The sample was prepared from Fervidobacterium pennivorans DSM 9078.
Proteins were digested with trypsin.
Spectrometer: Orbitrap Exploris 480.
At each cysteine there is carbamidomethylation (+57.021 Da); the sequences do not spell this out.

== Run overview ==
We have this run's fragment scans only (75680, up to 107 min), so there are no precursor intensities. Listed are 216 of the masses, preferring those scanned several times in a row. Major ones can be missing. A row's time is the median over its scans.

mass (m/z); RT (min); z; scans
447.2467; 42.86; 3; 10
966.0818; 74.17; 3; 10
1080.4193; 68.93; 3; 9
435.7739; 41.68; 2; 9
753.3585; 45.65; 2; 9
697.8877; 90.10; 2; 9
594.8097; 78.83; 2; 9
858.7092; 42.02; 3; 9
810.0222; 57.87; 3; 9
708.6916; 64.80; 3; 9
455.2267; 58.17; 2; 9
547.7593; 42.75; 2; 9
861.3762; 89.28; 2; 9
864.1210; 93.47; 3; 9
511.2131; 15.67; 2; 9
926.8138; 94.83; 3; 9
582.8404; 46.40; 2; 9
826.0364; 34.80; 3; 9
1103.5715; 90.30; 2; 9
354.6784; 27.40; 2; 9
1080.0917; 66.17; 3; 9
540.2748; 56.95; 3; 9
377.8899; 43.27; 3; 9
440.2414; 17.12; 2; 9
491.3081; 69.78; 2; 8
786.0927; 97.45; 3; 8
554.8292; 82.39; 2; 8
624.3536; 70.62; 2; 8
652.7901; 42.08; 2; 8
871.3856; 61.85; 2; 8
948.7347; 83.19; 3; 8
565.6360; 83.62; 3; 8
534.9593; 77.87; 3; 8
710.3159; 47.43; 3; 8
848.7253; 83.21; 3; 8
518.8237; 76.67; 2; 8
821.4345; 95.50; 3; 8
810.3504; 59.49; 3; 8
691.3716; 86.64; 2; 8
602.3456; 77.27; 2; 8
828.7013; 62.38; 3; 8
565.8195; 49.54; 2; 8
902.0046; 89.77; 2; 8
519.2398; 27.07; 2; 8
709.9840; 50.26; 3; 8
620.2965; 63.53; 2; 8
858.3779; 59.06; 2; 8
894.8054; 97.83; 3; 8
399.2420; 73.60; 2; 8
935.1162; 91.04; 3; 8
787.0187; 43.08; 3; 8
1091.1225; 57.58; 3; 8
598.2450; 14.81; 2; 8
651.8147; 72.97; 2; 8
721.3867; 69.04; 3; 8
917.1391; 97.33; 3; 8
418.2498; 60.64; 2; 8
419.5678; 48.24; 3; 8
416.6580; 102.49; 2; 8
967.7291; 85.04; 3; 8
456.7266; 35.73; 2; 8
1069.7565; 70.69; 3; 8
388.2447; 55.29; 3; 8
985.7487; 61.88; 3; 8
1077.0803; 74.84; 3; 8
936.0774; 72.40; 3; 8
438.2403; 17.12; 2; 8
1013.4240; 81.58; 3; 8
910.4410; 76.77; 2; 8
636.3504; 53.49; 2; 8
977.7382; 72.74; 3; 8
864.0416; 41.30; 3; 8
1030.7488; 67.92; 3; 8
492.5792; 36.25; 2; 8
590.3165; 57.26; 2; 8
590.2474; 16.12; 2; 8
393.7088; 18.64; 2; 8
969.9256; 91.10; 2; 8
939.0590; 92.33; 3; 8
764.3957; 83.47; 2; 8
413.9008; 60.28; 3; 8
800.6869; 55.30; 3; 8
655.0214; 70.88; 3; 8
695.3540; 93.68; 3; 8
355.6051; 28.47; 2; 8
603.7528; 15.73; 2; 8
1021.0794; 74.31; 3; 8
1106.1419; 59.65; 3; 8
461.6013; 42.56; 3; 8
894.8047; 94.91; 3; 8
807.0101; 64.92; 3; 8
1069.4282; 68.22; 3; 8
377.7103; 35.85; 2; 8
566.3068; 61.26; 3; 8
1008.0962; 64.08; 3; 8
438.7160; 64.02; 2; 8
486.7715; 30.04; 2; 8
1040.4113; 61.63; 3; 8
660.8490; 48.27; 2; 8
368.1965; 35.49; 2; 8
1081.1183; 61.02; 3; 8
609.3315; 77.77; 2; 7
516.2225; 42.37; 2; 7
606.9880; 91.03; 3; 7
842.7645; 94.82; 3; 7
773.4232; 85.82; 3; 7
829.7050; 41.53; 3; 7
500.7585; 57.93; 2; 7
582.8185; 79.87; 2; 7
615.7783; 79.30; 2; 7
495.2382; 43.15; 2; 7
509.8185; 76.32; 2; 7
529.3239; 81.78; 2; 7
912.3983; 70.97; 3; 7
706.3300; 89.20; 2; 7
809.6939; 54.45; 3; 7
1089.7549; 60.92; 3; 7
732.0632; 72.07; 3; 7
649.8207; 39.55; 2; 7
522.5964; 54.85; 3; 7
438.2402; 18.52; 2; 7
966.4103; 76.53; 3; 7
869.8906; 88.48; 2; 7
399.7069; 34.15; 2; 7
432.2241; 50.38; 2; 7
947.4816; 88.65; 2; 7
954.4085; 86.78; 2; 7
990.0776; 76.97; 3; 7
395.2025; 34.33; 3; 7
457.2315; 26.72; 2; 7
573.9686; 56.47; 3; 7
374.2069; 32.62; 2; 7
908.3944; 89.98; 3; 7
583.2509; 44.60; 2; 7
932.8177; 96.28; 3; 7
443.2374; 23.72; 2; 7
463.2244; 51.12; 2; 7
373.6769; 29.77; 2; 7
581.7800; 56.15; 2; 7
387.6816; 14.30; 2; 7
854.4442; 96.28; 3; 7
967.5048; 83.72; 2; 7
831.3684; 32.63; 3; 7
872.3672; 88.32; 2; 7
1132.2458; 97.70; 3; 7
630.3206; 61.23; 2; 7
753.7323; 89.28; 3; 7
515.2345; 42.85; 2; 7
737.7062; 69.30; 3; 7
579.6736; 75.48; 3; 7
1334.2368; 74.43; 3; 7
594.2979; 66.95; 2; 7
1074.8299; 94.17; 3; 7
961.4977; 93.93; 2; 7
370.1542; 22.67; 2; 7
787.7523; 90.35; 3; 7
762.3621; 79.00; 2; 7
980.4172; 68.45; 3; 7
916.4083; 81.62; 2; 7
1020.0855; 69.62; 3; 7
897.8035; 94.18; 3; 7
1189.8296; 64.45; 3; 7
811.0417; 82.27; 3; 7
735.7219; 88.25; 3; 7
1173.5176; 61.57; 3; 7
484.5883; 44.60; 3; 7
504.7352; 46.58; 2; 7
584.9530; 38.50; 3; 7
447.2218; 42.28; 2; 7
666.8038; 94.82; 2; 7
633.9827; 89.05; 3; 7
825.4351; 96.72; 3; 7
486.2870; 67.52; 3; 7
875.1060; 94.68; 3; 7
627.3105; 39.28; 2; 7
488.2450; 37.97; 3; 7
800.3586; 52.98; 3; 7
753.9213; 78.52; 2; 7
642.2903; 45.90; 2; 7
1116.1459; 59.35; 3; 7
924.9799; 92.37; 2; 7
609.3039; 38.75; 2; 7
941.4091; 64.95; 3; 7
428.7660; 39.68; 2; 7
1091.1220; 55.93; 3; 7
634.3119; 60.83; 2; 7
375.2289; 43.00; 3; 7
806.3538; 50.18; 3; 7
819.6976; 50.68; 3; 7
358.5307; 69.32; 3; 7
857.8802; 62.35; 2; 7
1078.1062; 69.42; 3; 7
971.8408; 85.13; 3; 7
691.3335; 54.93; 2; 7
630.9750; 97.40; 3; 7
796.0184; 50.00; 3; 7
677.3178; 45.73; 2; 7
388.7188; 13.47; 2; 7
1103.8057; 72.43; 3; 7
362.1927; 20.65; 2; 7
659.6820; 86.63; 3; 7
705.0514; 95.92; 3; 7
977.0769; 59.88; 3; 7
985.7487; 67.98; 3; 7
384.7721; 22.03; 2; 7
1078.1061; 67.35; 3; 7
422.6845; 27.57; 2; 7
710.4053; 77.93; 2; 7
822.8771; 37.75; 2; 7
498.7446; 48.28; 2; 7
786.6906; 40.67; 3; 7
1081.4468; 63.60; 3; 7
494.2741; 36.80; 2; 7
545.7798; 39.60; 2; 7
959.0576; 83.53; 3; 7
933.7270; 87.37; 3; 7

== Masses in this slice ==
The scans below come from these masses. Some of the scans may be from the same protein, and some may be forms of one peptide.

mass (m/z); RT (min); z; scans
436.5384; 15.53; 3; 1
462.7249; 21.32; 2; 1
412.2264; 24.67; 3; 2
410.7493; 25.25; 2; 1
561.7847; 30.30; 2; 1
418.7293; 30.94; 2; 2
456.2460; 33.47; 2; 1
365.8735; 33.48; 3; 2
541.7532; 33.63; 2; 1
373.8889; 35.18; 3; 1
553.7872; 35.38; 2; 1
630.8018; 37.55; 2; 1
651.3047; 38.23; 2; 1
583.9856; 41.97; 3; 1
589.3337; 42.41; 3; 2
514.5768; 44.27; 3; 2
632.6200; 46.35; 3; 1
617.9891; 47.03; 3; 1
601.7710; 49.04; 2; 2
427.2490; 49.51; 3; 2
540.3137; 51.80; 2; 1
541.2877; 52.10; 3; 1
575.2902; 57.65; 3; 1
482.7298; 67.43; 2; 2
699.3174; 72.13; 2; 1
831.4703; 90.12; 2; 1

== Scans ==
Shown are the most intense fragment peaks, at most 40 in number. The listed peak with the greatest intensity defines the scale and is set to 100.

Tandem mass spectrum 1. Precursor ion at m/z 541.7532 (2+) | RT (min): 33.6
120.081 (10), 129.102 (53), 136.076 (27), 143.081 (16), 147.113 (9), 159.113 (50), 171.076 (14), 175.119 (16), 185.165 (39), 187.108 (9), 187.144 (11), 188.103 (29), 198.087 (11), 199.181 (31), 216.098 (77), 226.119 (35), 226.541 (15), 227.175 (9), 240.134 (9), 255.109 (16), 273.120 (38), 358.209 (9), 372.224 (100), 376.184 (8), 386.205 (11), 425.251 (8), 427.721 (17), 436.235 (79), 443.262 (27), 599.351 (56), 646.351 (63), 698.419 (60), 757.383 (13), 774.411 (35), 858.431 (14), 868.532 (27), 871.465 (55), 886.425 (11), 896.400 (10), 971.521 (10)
Proposed peptide: SVDEYIDNK
Confidence in the match: 0.25
Other candidates: nothing close
Annotated peaks: [(147.113, "y1+"), (376.184, "y3+"), (896.400, "y7+"), (187.108, "b2+"), (129.102, "y1-H2O+"), (159.113, "a2+"), (136.076, "imm. Y")]

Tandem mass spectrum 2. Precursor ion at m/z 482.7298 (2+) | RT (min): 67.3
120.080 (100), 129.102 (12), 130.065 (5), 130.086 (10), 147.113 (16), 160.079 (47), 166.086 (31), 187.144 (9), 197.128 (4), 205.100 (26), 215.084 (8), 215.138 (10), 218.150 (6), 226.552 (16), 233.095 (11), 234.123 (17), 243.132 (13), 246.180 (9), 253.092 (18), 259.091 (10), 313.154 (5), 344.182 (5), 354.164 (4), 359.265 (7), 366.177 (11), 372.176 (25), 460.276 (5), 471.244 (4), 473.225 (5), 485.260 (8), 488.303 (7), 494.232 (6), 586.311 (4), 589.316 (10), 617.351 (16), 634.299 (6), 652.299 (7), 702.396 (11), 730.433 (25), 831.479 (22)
Proposed peptide: DHIQTGFF
Confidence in the match: 0.98
Other candidates: nothing close
Annotated peaks: [(166.086, "y1+"), (313.154, "y2+"), (253.092, "b2+"), (366.177, "b3+"), (494.232, "b4+"), (652.299, "b6+"), (634.299, "b6-H2O+"), (120.080, "imm. F")]

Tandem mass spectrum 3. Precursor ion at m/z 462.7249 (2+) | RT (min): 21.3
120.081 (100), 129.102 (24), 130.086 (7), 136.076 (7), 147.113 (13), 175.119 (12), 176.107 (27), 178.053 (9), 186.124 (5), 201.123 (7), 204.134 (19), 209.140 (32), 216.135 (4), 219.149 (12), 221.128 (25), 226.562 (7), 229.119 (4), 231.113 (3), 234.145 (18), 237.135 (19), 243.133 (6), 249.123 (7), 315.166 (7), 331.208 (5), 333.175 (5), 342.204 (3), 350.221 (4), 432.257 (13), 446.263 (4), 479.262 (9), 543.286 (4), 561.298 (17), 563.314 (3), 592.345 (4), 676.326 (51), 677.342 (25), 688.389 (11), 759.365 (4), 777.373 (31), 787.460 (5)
Proposed peptide: FTDETGVR
Confidence in the match: 0.99
Other candidates: nothing close
Annotated peaks: [(175.119, "y1+"), (331.208, "y3+"), (432.257, "y4+"), (561.298, "y5+"), (676.326, "y6+"), (777.373, "y7+"), (249.123, "b2+"), (543.286, "y5-H2O+"), (759.365, "y7-H2O+"), (231.113, "b2-H2O+"), (221.128, "a2+"), (120.081, "imm. F")]

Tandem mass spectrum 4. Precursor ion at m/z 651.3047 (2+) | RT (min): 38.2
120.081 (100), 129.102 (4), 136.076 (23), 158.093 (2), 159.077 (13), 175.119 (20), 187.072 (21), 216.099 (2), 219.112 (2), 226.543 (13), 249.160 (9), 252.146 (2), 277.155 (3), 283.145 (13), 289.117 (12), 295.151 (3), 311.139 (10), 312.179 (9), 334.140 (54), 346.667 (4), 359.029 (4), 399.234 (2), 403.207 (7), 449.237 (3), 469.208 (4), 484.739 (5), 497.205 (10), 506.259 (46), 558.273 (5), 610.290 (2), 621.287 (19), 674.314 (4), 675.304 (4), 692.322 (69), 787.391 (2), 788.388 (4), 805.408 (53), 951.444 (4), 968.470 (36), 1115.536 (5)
Proposed peptide: DAFYIADGHHR
Confidence in the match: 0.99
Other candidates: nothing close
Annotated peaks: [(175.119, "y1+"), (312.179, "y2+"), (449.237, "y3+"), (506.259, "y4+"), (621.287, "y5+"), (692.322, "y6+"), (346.667, "y6++"), (805.408, "y7+"), (403.207, "y7++"), (968.470, "y8+"), (484.739, "y8++"), (1115.536, "y9+"), (558.273, "y9++"), (187.072, "b2+"), (334.140, "b3+"), (497.205, "b4+"), (610.290, "b5+"), (158.093, "y1-NH3+"), (295.151, "y2-NH3+"), (674.314, "y6-H2O+"), (675.304, "y6-NH3+"), (787.391, "y7-H2O+"), (788.388, "y7-NH3+"), (951.444, "y8-NH3+"), (159.077, "a2+"), (469.208, "a4+"), (219.112, "int AF"), (249.160, "int YI-CO"), (277.155, "int YI"), (283.145, "int FY-CO"), (311.139, "int FY"), (120.081, "imm. F"), (136.076, "imm. Y")]

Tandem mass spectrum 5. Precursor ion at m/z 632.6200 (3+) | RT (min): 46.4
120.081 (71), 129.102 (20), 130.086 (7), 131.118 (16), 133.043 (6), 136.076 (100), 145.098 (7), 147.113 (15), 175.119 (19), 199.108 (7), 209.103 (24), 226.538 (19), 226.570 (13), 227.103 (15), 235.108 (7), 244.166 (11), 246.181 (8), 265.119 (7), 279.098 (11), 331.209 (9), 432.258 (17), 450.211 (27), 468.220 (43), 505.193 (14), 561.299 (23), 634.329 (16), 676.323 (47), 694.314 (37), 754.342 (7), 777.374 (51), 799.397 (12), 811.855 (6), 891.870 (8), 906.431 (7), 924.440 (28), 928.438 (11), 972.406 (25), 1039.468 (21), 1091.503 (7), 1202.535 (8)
Against scan 3, this peptide measures about 971.40 Da heavier. Shared peaks include that scan's y1+, y3+, y4+, y5+, y6+ and y7+.
Proposed peptide: HATGTPEYDFTDETGVR
Confidence in the match: 0.99
Other candidates: nothing close
Annotated peaks: [(175.119, "y1+"), (331.209, "y3+"), (432.258, "y4+"), (561.299, "y5+"), (676.323, "y6+"), (777.374, "y7+"), (924.440, "y8+"), (1039.468, "y9+"), (1202.535, "y10+"), (209.103, "b2+"), (468.220, "b5+"), (694.314, "b7+"), (972.406, "b9+"), (906.431, "y8-H2O+"), (450.211, "b5-H2O+"), (199.108, "int TP"), (227.103, "int PE"), (279.098, "int YD"), (505.193, "int PEYD"), (120.081, "imm. F"), (136.076, "imm. Y")]

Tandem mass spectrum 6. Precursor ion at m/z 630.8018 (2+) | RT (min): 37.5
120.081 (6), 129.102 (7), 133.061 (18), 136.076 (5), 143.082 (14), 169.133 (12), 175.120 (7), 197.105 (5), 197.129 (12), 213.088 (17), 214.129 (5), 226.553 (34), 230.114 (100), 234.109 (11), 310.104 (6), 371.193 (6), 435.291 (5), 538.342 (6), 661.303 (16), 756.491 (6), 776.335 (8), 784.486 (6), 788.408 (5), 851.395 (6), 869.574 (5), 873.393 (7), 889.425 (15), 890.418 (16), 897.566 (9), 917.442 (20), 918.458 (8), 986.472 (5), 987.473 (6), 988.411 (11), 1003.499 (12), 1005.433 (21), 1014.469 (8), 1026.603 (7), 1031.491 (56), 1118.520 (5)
Proposed peptide: AAIDFRNENPN
Confidence in the match: 0.99
Other candidates: nothing close
Annotated peaks: [(133.061, "y1+"), (230.114, "y2+"), (890.418, "y7+"), (1005.433, "y8+"), (1118.520, "y9+"), (143.082, "b2+"), (371.193, "b4+"), (788.408, "b7+"), (917.442, "b8+"), (1031.491, "b9+"), (213.088, "y2-NH3+"), (873.393, "y7-NH3+"), (988.411, "y8-NH3+"), (1014.469, "b9-NH3+"), (1003.499, "a9+"), (120.081, "imm. F")]

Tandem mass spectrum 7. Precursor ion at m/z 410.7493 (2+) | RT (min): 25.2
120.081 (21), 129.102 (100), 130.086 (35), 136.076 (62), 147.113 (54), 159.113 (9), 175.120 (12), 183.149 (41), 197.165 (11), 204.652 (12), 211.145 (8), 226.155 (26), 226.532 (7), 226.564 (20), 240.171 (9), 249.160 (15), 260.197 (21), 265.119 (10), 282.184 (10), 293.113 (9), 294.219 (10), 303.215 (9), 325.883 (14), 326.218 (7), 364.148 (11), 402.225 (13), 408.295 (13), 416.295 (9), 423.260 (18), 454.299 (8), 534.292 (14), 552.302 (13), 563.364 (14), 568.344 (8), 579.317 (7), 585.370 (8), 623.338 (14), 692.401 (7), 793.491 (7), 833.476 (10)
Proposed peptide: KIVDAFK
Confidence in the match: 0.70
Other candidates: KIAIM[Oxidation]TK 0.05
More than one sequence is compatible with the scan.
Annotated peaks under the best match: [(147.113, "y1+"), (579.317, "y5+"), (692.401, "y6+"), (129.102, "y1-H2O+"), (130.086, "y1-NH3+"), (120.081, "imm. F")]

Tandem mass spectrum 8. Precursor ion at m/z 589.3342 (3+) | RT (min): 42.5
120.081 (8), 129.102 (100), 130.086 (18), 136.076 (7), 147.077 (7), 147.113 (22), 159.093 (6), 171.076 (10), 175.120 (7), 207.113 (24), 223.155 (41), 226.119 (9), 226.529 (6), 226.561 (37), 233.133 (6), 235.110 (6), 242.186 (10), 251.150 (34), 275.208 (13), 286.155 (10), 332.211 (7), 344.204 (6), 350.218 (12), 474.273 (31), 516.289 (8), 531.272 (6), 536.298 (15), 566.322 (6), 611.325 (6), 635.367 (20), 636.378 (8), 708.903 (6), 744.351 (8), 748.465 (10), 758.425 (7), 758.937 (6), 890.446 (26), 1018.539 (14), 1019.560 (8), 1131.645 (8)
Proposed peptide: HIVWVLKDEEEIKK
Confidence in the match: 0.99
Other candidates: nothing close
Annotated peaks: [(147.113, "y1+"), (275.208, "y2+"), (890.446, "y7+"), (1018.539, "y8+"), (566.322, "y9++"), (758.425, "y12++"), (251.150, "b2+"), (350.218, "b3+"), (536.298, "b4+"), (635.367, "b5+"), (129.102, "y1-H2O+"), (130.086, "y1-NH3+"), (332.211, "b3-H2O+"), (223.155, "a2+"), (242.186, "int LK"), (286.155, "int VW"), (159.093, "imm. W")]

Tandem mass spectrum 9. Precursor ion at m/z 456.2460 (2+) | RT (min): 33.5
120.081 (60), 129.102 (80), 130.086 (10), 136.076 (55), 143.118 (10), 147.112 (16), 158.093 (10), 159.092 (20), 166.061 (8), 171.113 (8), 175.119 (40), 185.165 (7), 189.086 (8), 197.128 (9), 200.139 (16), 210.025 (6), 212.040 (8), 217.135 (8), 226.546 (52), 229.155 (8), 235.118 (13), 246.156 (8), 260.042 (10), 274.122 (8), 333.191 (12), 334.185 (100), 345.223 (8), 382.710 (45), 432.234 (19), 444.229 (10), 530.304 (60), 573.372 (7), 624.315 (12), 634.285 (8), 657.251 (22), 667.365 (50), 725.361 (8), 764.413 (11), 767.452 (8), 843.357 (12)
Proposed peptide: FPHNQLR
Confidence in the match: 0.95
Other candidates: nothing close
Annotated peaks: [(175.119, "y1+"), (530.304, "y4+"), (667.365, "y5+"), (334.185, "y5++"), (764.413, "y6+"), (382.710, "y6++"), (158.093, "y1-NH3+"), (217.135, "a2+"), (235.118, "int PH"), (120.081, "imm. F")]

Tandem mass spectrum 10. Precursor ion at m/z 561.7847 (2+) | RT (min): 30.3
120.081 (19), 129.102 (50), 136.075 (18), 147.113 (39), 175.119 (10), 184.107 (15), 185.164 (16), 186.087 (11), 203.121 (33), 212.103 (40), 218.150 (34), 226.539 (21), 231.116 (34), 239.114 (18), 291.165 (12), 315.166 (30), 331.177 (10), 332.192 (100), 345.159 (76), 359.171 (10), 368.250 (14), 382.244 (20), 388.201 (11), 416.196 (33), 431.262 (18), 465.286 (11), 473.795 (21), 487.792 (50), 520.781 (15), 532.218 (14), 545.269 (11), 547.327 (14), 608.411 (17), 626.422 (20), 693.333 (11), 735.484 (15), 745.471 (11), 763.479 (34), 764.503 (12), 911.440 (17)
Proposed peptide: HTIGM[Oxidation]YLSGK
Confidence in the match: 0.90
Other candidates: nothing close
Annotated peaks: [(147.113, "y1+"), (291.165, "y3+"), (239.114, "b2+"), (129.102, "y1-H2O+"), (136.075, "imm. Y")]

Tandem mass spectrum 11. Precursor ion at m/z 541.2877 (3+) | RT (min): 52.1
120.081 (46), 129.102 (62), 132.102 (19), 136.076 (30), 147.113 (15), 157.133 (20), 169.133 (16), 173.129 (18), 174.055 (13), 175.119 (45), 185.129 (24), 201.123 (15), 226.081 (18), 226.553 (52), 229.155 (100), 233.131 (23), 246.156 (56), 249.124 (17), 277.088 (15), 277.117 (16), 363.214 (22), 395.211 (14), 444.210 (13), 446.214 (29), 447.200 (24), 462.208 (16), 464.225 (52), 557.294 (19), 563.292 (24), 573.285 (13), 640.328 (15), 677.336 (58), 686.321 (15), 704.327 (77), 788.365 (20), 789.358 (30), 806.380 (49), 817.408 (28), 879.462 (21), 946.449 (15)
Proposed peptide: FEVTPVEGVYKPEK
Confidence in the match: 0.60
Other candidates: nothing close
Annotated peaks: [(147.113, "y1+"), (277.117, "b2+"), (129.102, "y1-H2O+"), (249.124, "a2+"), (120.081, "imm. F"), (136.076, "imm. Y")]

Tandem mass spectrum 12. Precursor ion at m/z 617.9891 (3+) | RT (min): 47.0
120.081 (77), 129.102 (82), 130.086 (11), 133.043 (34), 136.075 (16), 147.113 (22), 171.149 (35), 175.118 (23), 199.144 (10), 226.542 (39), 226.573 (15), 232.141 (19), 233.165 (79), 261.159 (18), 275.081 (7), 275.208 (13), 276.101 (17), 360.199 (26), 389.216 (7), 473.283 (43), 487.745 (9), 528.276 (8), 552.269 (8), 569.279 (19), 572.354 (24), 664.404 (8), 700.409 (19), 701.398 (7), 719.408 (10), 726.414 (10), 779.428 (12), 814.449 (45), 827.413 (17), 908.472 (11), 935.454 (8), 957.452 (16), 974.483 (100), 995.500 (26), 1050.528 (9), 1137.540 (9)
Proposed peptide: VVKDLNGMSEDEFLKK
Confidence in the match: 0.99
Other candidates: nothing close
Annotated peaks: [(147.113, "y1+"), (275.208, "y2+"), (664.404, "y5+"), (779.428, "y6+"), (908.472, "y7+"), (995.500, "y8+"), (827.413, "y14++"), (199.144, "b2+"), (726.414, "b7+"), (129.102, "y1-H2O+"), (130.086, "y1-NH3+"), (171.149, "a2+"), (276.101, "int GMS"), (120.081, "imm. F")]

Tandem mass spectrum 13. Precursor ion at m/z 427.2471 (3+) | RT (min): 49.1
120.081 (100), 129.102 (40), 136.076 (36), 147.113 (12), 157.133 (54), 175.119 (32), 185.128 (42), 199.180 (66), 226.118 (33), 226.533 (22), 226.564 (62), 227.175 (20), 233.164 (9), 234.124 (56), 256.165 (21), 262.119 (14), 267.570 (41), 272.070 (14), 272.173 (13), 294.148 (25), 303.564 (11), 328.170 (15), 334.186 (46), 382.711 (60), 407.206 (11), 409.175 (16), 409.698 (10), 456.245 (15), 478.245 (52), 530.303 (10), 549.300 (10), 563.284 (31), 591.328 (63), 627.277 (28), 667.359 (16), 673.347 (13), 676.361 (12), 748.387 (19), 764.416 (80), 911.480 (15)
Compared with scan 9, this peptide measures about 368.24 Da heavier. Shared peaks include that scan's y1+, y4+, y5+, y5++, y6+ and y6++.
Proposed peptide: LAALFPHNQLR
Confidence in the match: 0.99
Other candidates: nothing close
Annotated peaks: [(175.119, "y1+"), (530.303, "y4+"), (667.359, "y5+"), (334.186, "y5++"), (764.416, "y6+"), (382.711, "y6++"), (911.480, "y7+"), (456.245, "y7++"), (185.128, "b2+"), (256.165, "b3+"), (157.133, "a2+"), (120.081, "imm. F")]

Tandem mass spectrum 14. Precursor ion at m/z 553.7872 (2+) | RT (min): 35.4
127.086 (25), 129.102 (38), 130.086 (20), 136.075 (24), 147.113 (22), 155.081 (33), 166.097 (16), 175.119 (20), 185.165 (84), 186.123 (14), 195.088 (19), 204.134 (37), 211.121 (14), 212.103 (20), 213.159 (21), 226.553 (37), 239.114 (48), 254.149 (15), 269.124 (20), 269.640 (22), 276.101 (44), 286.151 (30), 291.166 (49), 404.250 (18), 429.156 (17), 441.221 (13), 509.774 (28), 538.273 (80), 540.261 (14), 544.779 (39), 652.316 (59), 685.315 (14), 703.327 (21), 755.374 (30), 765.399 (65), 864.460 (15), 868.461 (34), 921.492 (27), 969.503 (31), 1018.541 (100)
Compared with scan 10, this peptide measures about 16.00 Da lighter. The peaks in common include scan 10's b2+, y1+ and y3+.
Proposed peptide: HTIGMYLSGK
Confidence in the match: 0.99
Other candidates: nothing close
Annotated peaks: [(147.113, "y1+"), (204.134, "y2+"), (291.166, "y3+"), (404.250, "y4+"), (755.374, "y7+"), (868.461, "y8+"), (969.503, "y9+"), (239.114, "b2+"), (540.261, "b5+"), (703.327, "b6+"), (129.102, "y1-H2O+"), (130.086, "y1-NH3+"), (186.123, "y2-H2O+"), (685.315, "b6-H2O+"), (211.121, "a2+"), (544.779, "precursor-H2O++"), (136.075, "imm. Y")]

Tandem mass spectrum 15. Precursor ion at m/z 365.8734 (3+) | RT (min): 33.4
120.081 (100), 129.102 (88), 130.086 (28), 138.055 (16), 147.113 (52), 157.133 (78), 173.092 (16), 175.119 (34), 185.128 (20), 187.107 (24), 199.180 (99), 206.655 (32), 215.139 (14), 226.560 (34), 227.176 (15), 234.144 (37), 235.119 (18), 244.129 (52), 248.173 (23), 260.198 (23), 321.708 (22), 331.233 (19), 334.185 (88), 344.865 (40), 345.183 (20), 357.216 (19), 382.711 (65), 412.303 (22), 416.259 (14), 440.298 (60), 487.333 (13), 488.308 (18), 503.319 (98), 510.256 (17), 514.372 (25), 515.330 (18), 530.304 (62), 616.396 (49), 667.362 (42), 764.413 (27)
Against scan 9, this peptide measures about 184.12 Da heavier. Shared peaks include scan 9's y1+, y4+, y5+, y5++, y6+ and y6++.
Proposed peptide: ALFPHNQLR
Confidence in the match: 0.99
Other candidates: nothing close
Annotated peaks: [(175.119, "y1+"), (416.259, "y3+"), (530.304, "y4+"), (667.362, "y5+"), (334.185, "y5++"), (764.413, "y6+"), (382.711, "y6++"), (185.128, "b2+"), (157.133, "a2+"), (120.081, "imm. F")]

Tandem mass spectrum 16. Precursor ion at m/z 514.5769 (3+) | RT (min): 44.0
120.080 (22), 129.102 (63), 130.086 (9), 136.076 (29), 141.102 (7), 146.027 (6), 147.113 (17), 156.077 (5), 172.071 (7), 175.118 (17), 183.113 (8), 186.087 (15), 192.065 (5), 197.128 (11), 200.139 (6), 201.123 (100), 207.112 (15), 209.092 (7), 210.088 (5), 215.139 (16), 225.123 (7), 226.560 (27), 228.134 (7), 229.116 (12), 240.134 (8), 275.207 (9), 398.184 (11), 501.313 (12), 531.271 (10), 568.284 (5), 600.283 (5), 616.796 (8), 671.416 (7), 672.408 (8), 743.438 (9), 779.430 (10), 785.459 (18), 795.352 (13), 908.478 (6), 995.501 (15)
Relative to scan 12, the neutral mass is about 310.24 Da lighter. Recurring here: that scan's y1+, y2+, y6+, y7+ and y8+.
Proposed peptide: DLNGM[Oxidation]SEDEFLKK
Confidence in the match: 0.99
Other candidates: nothing close
Annotated peaks: [(147.113, "y1+"), (275.207, "y2+"), (779.430, "y6+"), (908.478, "y7+"), (995.501, "y8+"), (600.283, "y10++"), (229.116, "b2+"), (129.102, "y1-H2O+"), (130.086, "y1-NH3+"), (568.284, "y10-CH4SO++"), (201.123, "a2+"), (120.080, "imm. F")]

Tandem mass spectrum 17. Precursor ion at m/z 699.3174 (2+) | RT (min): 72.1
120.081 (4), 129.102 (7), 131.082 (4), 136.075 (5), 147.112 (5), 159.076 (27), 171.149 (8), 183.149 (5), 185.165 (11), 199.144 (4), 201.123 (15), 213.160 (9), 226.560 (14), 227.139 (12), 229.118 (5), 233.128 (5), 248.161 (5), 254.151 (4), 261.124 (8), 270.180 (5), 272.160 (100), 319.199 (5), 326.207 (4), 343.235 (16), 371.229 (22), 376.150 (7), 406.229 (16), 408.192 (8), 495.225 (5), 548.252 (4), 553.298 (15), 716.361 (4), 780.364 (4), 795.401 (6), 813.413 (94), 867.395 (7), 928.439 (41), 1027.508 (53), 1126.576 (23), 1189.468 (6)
Proposed peptide: DLNGMSEDEFLK
Confidence in the match: 0.90
Other candidates: nothing close
Annotated peaks: [(147.112, "y1+"), (780.364, "y6+"), (867.395, "y7+"), (229.118, "b2+"), (129.102, "y1-H2O+"), (201.123, "a2+"), (120.081, "imm. F")]
Likely co-fragmented peptide: TGLVVDPYFSATK [z=2] - b2+ 159.076, y2+ 248.161, b3+ 272.160, y3+ 319.199, b4+ 371.229, y4+ 406.229, y5+ 553.298, y6+ 716.361, y7+ 813.413, y8+ 928.439, y9+ 1027.508, y10+ 1126.576

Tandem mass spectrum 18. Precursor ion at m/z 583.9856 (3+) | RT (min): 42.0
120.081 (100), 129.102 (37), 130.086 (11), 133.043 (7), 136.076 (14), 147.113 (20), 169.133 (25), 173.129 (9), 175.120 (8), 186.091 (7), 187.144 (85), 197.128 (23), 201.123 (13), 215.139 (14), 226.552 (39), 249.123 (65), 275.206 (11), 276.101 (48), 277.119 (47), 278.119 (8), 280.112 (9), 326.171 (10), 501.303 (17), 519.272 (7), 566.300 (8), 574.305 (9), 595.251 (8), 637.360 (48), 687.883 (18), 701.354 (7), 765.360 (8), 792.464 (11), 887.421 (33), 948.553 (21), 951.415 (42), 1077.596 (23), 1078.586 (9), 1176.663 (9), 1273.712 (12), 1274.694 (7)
Proposed peptide: FEVTPVEGVYKPEKK
Confidence in the match: 0.99
Other candidates: nothing close
Annotated peaks: [(147.113, "y1+"), (275.206, "y2+"), (501.303, "y4+"), (792.464, "y6+"), (948.553, "y8+"), (1077.596, "y9+"), (1176.663, "y10+"), (1273.712, "y11+"), (637.360, "y11++"), (687.883, "y12++"), (277.119, "b2+"), (129.102, "y1-H2O+"), (130.086, "y1-NH3+"), (249.123, "a2+"), (169.133, "int PV-CO"), (173.129, "int VT-CO"), (197.128, "int PV"), (201.123, "int VT"), (326.171, "int PVE"), (120.081, "imm. F"), (136.076, "imm. Y")]

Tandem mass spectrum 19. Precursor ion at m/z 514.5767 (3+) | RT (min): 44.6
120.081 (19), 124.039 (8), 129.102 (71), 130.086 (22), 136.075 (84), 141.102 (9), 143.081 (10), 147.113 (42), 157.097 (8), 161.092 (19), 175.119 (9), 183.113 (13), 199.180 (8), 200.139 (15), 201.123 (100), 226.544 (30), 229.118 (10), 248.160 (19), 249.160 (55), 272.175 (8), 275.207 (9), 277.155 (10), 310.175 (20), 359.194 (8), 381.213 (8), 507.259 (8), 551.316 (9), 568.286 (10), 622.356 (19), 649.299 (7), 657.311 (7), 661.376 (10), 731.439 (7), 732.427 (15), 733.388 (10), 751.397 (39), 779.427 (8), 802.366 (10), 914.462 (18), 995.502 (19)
The same precursor as scan 16. Shared peaks include that scan's b2+, y1+, y2+, y6+ and y8+.
Proposed peptide: DLNGM[Oxidation]SEDEFLKK
Confidence in the match: 0.90
Other candidates: nothing close
Annotated peaks: [(147.113, "y1+"), (275.207, "y2+"), (779.427, "y6+"), (995.502, "y8+"), (657.311, "y11++"), (229.118, "b2+"), (129.102, "y1-H2O+"), (130.086, "y1-NH3+"), (381.213, "y6-H2O++"), (201.123, "a2+"), (120.081, "imm. F")]
Likely co-fragmented peptide: LYEAGLAYK [z=2] - b2+ 277.155, y2+ 310.175, y5+ 551.316, y6+ 622.356, y7+ 751.397, y8+ 914.462

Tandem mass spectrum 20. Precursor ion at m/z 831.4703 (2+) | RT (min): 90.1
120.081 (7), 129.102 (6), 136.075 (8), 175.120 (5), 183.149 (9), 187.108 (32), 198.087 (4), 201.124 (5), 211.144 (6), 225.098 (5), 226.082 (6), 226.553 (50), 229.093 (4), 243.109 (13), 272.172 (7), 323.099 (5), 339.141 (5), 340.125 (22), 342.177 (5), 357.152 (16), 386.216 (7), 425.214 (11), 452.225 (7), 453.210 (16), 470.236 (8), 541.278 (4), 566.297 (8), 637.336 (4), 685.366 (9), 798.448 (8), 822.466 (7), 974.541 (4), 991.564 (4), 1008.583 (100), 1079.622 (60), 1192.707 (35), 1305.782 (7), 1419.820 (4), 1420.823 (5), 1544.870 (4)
Proposed peptide: QNNLLAPILGIENPR
Confidence in the match: 0.99
Other candidates: nothing close
Annotated peaks: [(175.120, "y1+"), (272.172, "y2+"), (386.216, "y3+"), (685.366, "y6+"), (798.448, "y7+"), (1008.583, "y9+"), (1079.622, "y10+"), (1192.707, "y11+"), (1305.782, "y12+"), (1419.820, "y13+"), (243.109, "b2+"), (357.152, "b3+"), (470.236, "b4+"), (991.564, "y9-NH3+"), (225.098, "b2-H2O+"), (226.082, "b2-NH3+"), (339.141, "b3-H2O+"), (340.125, "b3-NH3+"), (452.225, "b4-H2O+"), (453.210, "b4-NH3+"), (566.297, "b5-NH3+"), (637.336, "b6-NH3+"), (822.466, "precursor-H2O++"), (183.149, "int PI-CO"), (211.144, "int PI"), (229.093, "int NN"), (342.177, "int NNL"), (1420.823, "y13+ M+1")]

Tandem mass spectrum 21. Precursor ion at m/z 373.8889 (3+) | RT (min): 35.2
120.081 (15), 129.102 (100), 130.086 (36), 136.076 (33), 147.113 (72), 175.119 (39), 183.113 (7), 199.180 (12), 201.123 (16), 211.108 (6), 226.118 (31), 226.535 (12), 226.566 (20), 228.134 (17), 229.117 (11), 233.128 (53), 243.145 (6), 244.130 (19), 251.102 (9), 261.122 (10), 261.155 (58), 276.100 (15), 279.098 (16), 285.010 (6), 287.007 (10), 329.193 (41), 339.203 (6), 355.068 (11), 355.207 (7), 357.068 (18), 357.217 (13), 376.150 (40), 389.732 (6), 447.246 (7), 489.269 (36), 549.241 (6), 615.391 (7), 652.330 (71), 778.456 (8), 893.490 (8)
Proposed peptide: ILDYNRVVK
Confidence in the match: 0.99
Other candidates: nothing close
Annotated peaks: [(147.113, "y1+"), (615.391, "y5+"), (778.456, "y6+"), (389.732, "y6++"), (893.490, "y7+"), (447.246, "y7++"), (129.102, "y1-H2O+"), (130.086, "y1-NH3+"), (199.180, "a2+"), (549.241, "int DYNR"), (136.076, "imm. Y")]

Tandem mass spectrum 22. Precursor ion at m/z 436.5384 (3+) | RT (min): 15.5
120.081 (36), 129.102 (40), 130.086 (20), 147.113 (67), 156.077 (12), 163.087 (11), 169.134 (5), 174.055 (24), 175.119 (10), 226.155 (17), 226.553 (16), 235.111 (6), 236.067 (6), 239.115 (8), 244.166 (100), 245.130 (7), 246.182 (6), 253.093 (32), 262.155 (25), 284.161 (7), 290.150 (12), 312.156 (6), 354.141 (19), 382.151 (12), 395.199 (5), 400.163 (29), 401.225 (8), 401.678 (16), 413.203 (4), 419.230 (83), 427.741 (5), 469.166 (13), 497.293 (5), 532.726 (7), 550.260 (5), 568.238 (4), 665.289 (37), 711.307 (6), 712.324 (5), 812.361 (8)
Proposed peptide: FDHPVDTHDPK
Confidence in the match: 0.99
Other candidates: nothing close
Annotated peaks: [(147.113, "y1+"), (244.166, "y2+"), (712.324, "y6+"), (400.163, "b3+"), (711.307, "b6+"), (812.361, "b7+"), (532.726, "b9++"), (129.102, "y1-H2O+"), (130.086, "y1-NH3+"), (226.155, "y2-H2O+"), (290.150, "y5-H2O++"), (382.151, "b3-H2O+"), (235.111, "a2+"), (239.115, "int TH"), (253.093, "int DH"), (312.156, "int PVD"), (354.141, "int DTH"), (413.203, "int PVDT"), (469.166, "int DTHD"), (550.260, "int PVDTH"), (665.289, "int PVDTHD"), (120.081, "imm. F")]

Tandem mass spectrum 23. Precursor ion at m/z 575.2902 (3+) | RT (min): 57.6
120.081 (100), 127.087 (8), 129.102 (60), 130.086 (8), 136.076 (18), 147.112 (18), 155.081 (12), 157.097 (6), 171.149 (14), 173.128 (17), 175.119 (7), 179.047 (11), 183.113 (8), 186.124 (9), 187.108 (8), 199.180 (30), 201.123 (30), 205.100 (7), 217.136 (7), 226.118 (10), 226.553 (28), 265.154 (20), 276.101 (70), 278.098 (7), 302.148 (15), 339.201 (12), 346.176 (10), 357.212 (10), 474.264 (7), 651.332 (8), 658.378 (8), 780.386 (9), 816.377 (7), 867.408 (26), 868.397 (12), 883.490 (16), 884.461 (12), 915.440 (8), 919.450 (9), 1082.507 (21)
Compared with scan 12, this peptide measures about 128.10 Da lighter. The peaks in common include scan 12's y1+. Shifted by that mass: that scan's y6+ to 651.332 (y5+ here), y7+ to 780.386 (y6+ here), y8+ to 867.408 (y7+ here).
Proposed peptide: VVKDLNGMSEDEFLK
Confidence in the match: 0.90
Other candidates: nothing close
Annotated peaks: [(147.112, "y1+"), (651.332, "y5+"), (780.386, "y6+"), (867.408, "y7+"), (129.102, "y1-H2O+"), (130.086, "y1-NH3+"), (171.149, "a2+"), (276.101, "int GMS"), (357.212, "int KDL"), (120.081, "imm. F")]

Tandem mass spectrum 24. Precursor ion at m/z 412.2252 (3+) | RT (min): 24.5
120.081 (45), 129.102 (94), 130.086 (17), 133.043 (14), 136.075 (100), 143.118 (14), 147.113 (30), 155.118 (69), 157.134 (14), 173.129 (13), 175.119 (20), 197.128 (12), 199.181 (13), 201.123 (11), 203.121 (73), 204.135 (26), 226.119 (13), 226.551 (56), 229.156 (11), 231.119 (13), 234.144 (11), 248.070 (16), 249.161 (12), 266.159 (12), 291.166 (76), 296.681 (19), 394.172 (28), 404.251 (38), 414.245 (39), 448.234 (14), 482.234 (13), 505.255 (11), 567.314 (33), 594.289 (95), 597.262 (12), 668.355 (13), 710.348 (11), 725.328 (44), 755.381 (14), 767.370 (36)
Relative to scan 14, the neutral mass is about 128.09 Da heavier. The peaks in common include that scan's y1+, y2+, y3+, y4+ and y7+. Shifted by that mass: that scan's b5+ to 668.355 (b6+ here).
Proposed peptide: KHTIGMYLSGK
Confidence in the match: 0.99
Other candidates: nothing close
Annotated peaks: [(147.113, "y1+"), (204.135, "y2+"), (291.166, "y3+"), (404.251, "y4+"), (567.314, "y5+"), (755.381, "y7+"), (266.159, "b2+"), (668.355, "b6+"), (129.102, "y1-H2O+"), (130.086, "y1-NH3+"), (136.075, "imm. Y")]
Likely co-fragmented peptide: IINKGIDSYGR [z=3] - y1+ 175.119, y4+ 482.234, y5+ 597.262, y6+ 710.348, y7+ 767.370

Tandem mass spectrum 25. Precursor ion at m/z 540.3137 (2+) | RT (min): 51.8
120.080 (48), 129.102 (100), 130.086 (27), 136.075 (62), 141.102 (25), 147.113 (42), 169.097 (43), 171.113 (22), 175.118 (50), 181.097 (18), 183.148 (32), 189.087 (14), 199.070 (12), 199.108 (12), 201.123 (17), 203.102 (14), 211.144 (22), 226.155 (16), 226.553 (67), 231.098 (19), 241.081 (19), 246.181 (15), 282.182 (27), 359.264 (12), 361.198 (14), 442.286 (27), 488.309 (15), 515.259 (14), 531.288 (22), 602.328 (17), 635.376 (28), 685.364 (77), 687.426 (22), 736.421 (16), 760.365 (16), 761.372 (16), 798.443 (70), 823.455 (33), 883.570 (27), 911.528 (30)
Against scan 20, this peptide measures about 582.31 Da lighter. Shared peaks include that scan's y1+, y6+ and y7+.
Proposed peptide: APILGIENPR
Confidence in the match: 0.99
Other candidates: nothing close
Annotated peaks: [(175.118, "y1+"), (515.259, "y4+"), (685.364, "y6+"), (798.443, "y7+"), (911.528, "y8+"), (169.097, "b2+"), (282.182, "b3+"), (141.102, "a2+")]

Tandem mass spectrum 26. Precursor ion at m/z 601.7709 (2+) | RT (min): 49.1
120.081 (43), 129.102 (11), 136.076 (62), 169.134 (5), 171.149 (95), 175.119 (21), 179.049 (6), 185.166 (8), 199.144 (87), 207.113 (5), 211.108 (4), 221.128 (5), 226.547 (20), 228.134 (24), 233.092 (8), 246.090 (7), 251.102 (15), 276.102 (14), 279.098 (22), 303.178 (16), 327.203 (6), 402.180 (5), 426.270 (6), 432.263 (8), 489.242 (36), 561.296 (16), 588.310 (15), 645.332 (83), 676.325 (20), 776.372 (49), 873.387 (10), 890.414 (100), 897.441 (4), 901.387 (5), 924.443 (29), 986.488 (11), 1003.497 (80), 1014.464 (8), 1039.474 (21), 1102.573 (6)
Relative to scan 3, this peptide measures about 278.09 Da heavier. The peaks in common include that scan's y1+, y4+, y5+ and y6+.
Proposed peptide: YDFTDETGVR
Confidence in the match: 0.99
Other candidates: nothing close
Annotated peaks: [(175.119, "y1+"), (432.263, "y4+"), (561.296, "y5+"), (676.325, "y6+"), (924.443, "y8+"), (1039.474, "y9+"), (279.098, "b2+"), (251.102, "a2+"), (120.081, "imm. F"), (136.076, "imm. Y")]

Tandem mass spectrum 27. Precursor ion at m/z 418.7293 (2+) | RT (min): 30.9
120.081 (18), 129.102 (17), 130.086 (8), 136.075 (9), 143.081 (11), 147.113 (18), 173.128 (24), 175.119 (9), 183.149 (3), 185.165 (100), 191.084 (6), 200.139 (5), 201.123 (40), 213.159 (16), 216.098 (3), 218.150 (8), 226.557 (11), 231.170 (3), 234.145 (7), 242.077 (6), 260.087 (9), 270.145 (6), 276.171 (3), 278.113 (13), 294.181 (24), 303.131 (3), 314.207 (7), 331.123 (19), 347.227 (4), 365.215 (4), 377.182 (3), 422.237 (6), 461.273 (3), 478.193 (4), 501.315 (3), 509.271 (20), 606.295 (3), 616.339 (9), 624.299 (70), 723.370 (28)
Proposed peptide: LVDSGAFK
Confidence in the match: 0.99
Other candidates: nothing close
Annotated peaks: [(147.113, "y1+"), (294.181, "y2+"), (365.215, "y3+"), (422.237, "y4+"), (509.271, "y5+"), (624.299, "y6+"), (723.370, "y7+"), (213.159, "b2+"), (129.102, "y1-H2O+"), (130.086, "y1-NH3+"), (276.171, "y2-H2O+"), (185.165, "a2+"), (216.098, "int SGA"), (242.077, "int DSG-H2O"), (260.087, "int DSG"), (331.123, "int DSGA"), (120.081, "imm. F")]

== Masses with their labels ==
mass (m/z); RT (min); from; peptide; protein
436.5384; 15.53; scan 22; FDHPVDTHDPK; DUF1015 domain-containing protein (H9UAC2)
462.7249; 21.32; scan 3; FTDETGVR; DUF1015 domain-containing protein (H9UAC2)
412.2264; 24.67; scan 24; KHTIGMYLSGK; DUF1015 domain-containing protein (H9UAC2)
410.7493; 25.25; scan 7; KIVDAFK (uncertain); DUF1015 domain-containing protein (H9UAC2), if the peptide is right
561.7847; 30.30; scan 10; HTIGM[Oxidation]YLSGK; DUF1015 domain-containing protein (H9UAC2)
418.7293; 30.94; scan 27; LVDSGAFK; DUF1015 domain-containing protein (H9UAC2)
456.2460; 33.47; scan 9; FPHNQLR; DUF1015 domain-containing protein (H9UAC2)
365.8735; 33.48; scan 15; ALFPHNQLR; DUF1015 domain-containing protein (H9UAC2)
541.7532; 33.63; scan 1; SVDEYIDNK (only a guess); DUF1015 domain-containing protein (H9UAC2), if the peptide is right
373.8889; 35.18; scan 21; ILDYNRVVK; DUF1015 domain-containing protein (H9UAC2)
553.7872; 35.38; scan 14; HTIGMYLSGK; DUF1015 domain-containing protein (H9UAC2)
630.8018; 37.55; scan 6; AAIDFRNENPN; DUF1015 domain-containing protein (H9UAC2)
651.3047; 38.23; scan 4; DAFYIADGHHR; DUF1015 domain-containing protein (H9UAC2)
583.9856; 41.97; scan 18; FEVTPVEGVYKPEKK; DUF1015 domain-containing protein (H9UAC2)
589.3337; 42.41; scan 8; HIVWVLKDEEEIKK; DUF1015 domain-containing protein (H9UAC2)
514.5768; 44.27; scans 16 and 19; DLNGM[Oxidation]SEDEFLKK; DUF1015 domain-containing protein (H9UAC2)
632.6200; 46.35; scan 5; HATGTPEYDFTDETGVR; DUF1015 domain-containing protein (H9UAC2)
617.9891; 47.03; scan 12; VVKDLNGMSEDEFLKK; DUF1015 domain-containing protein (H9UAC2)
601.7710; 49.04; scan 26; YDFTDETGVR; DUF1015 domain-containing protein (H9UAC2)
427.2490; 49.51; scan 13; LAALFPHNQLR; DUF1015 domain-containing protein (H9UAC2)
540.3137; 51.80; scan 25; APILGIENPR; DUF1015 domain-containing protein (H9UAC2)
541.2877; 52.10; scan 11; FEVTPVEGVYKPEK (uncertain); DUF1015 domain-containing protein (H9UAC2), if the peptide is right
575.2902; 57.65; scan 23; VVKDLNGMSEDEFLK; DUF1015 domain-containing protein (H9UAC2)
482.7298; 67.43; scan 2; DHIQTGFF; DUF1015 domain-containing protein (H9UAC2)
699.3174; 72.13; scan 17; DLNGMSEDEFLK; DUF1015 domain-containing protein (H9UAC2)
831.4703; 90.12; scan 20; QNNLLAPILGIENPR; DUF1015 domain-containing protein (H9UAC2)

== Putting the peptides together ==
- Scans 2, 3, 4, 5, 6, 8, 9, 10, 12, 13, 14, 15, 16, 17, 18, 19, 20, 21, 22, 23, 24, 25, 26 and 27: 22 peptides of DUF1015 domain-containing protein (Ferpe_0324, H9UAC2). These scans cover residues 53-63, 98-105, 163-193, 202-212, 219-229, 240-272, 277-301, 327-341 and 361-368 of its 411 residues. Scans 1, 7 and 11 may belong here too.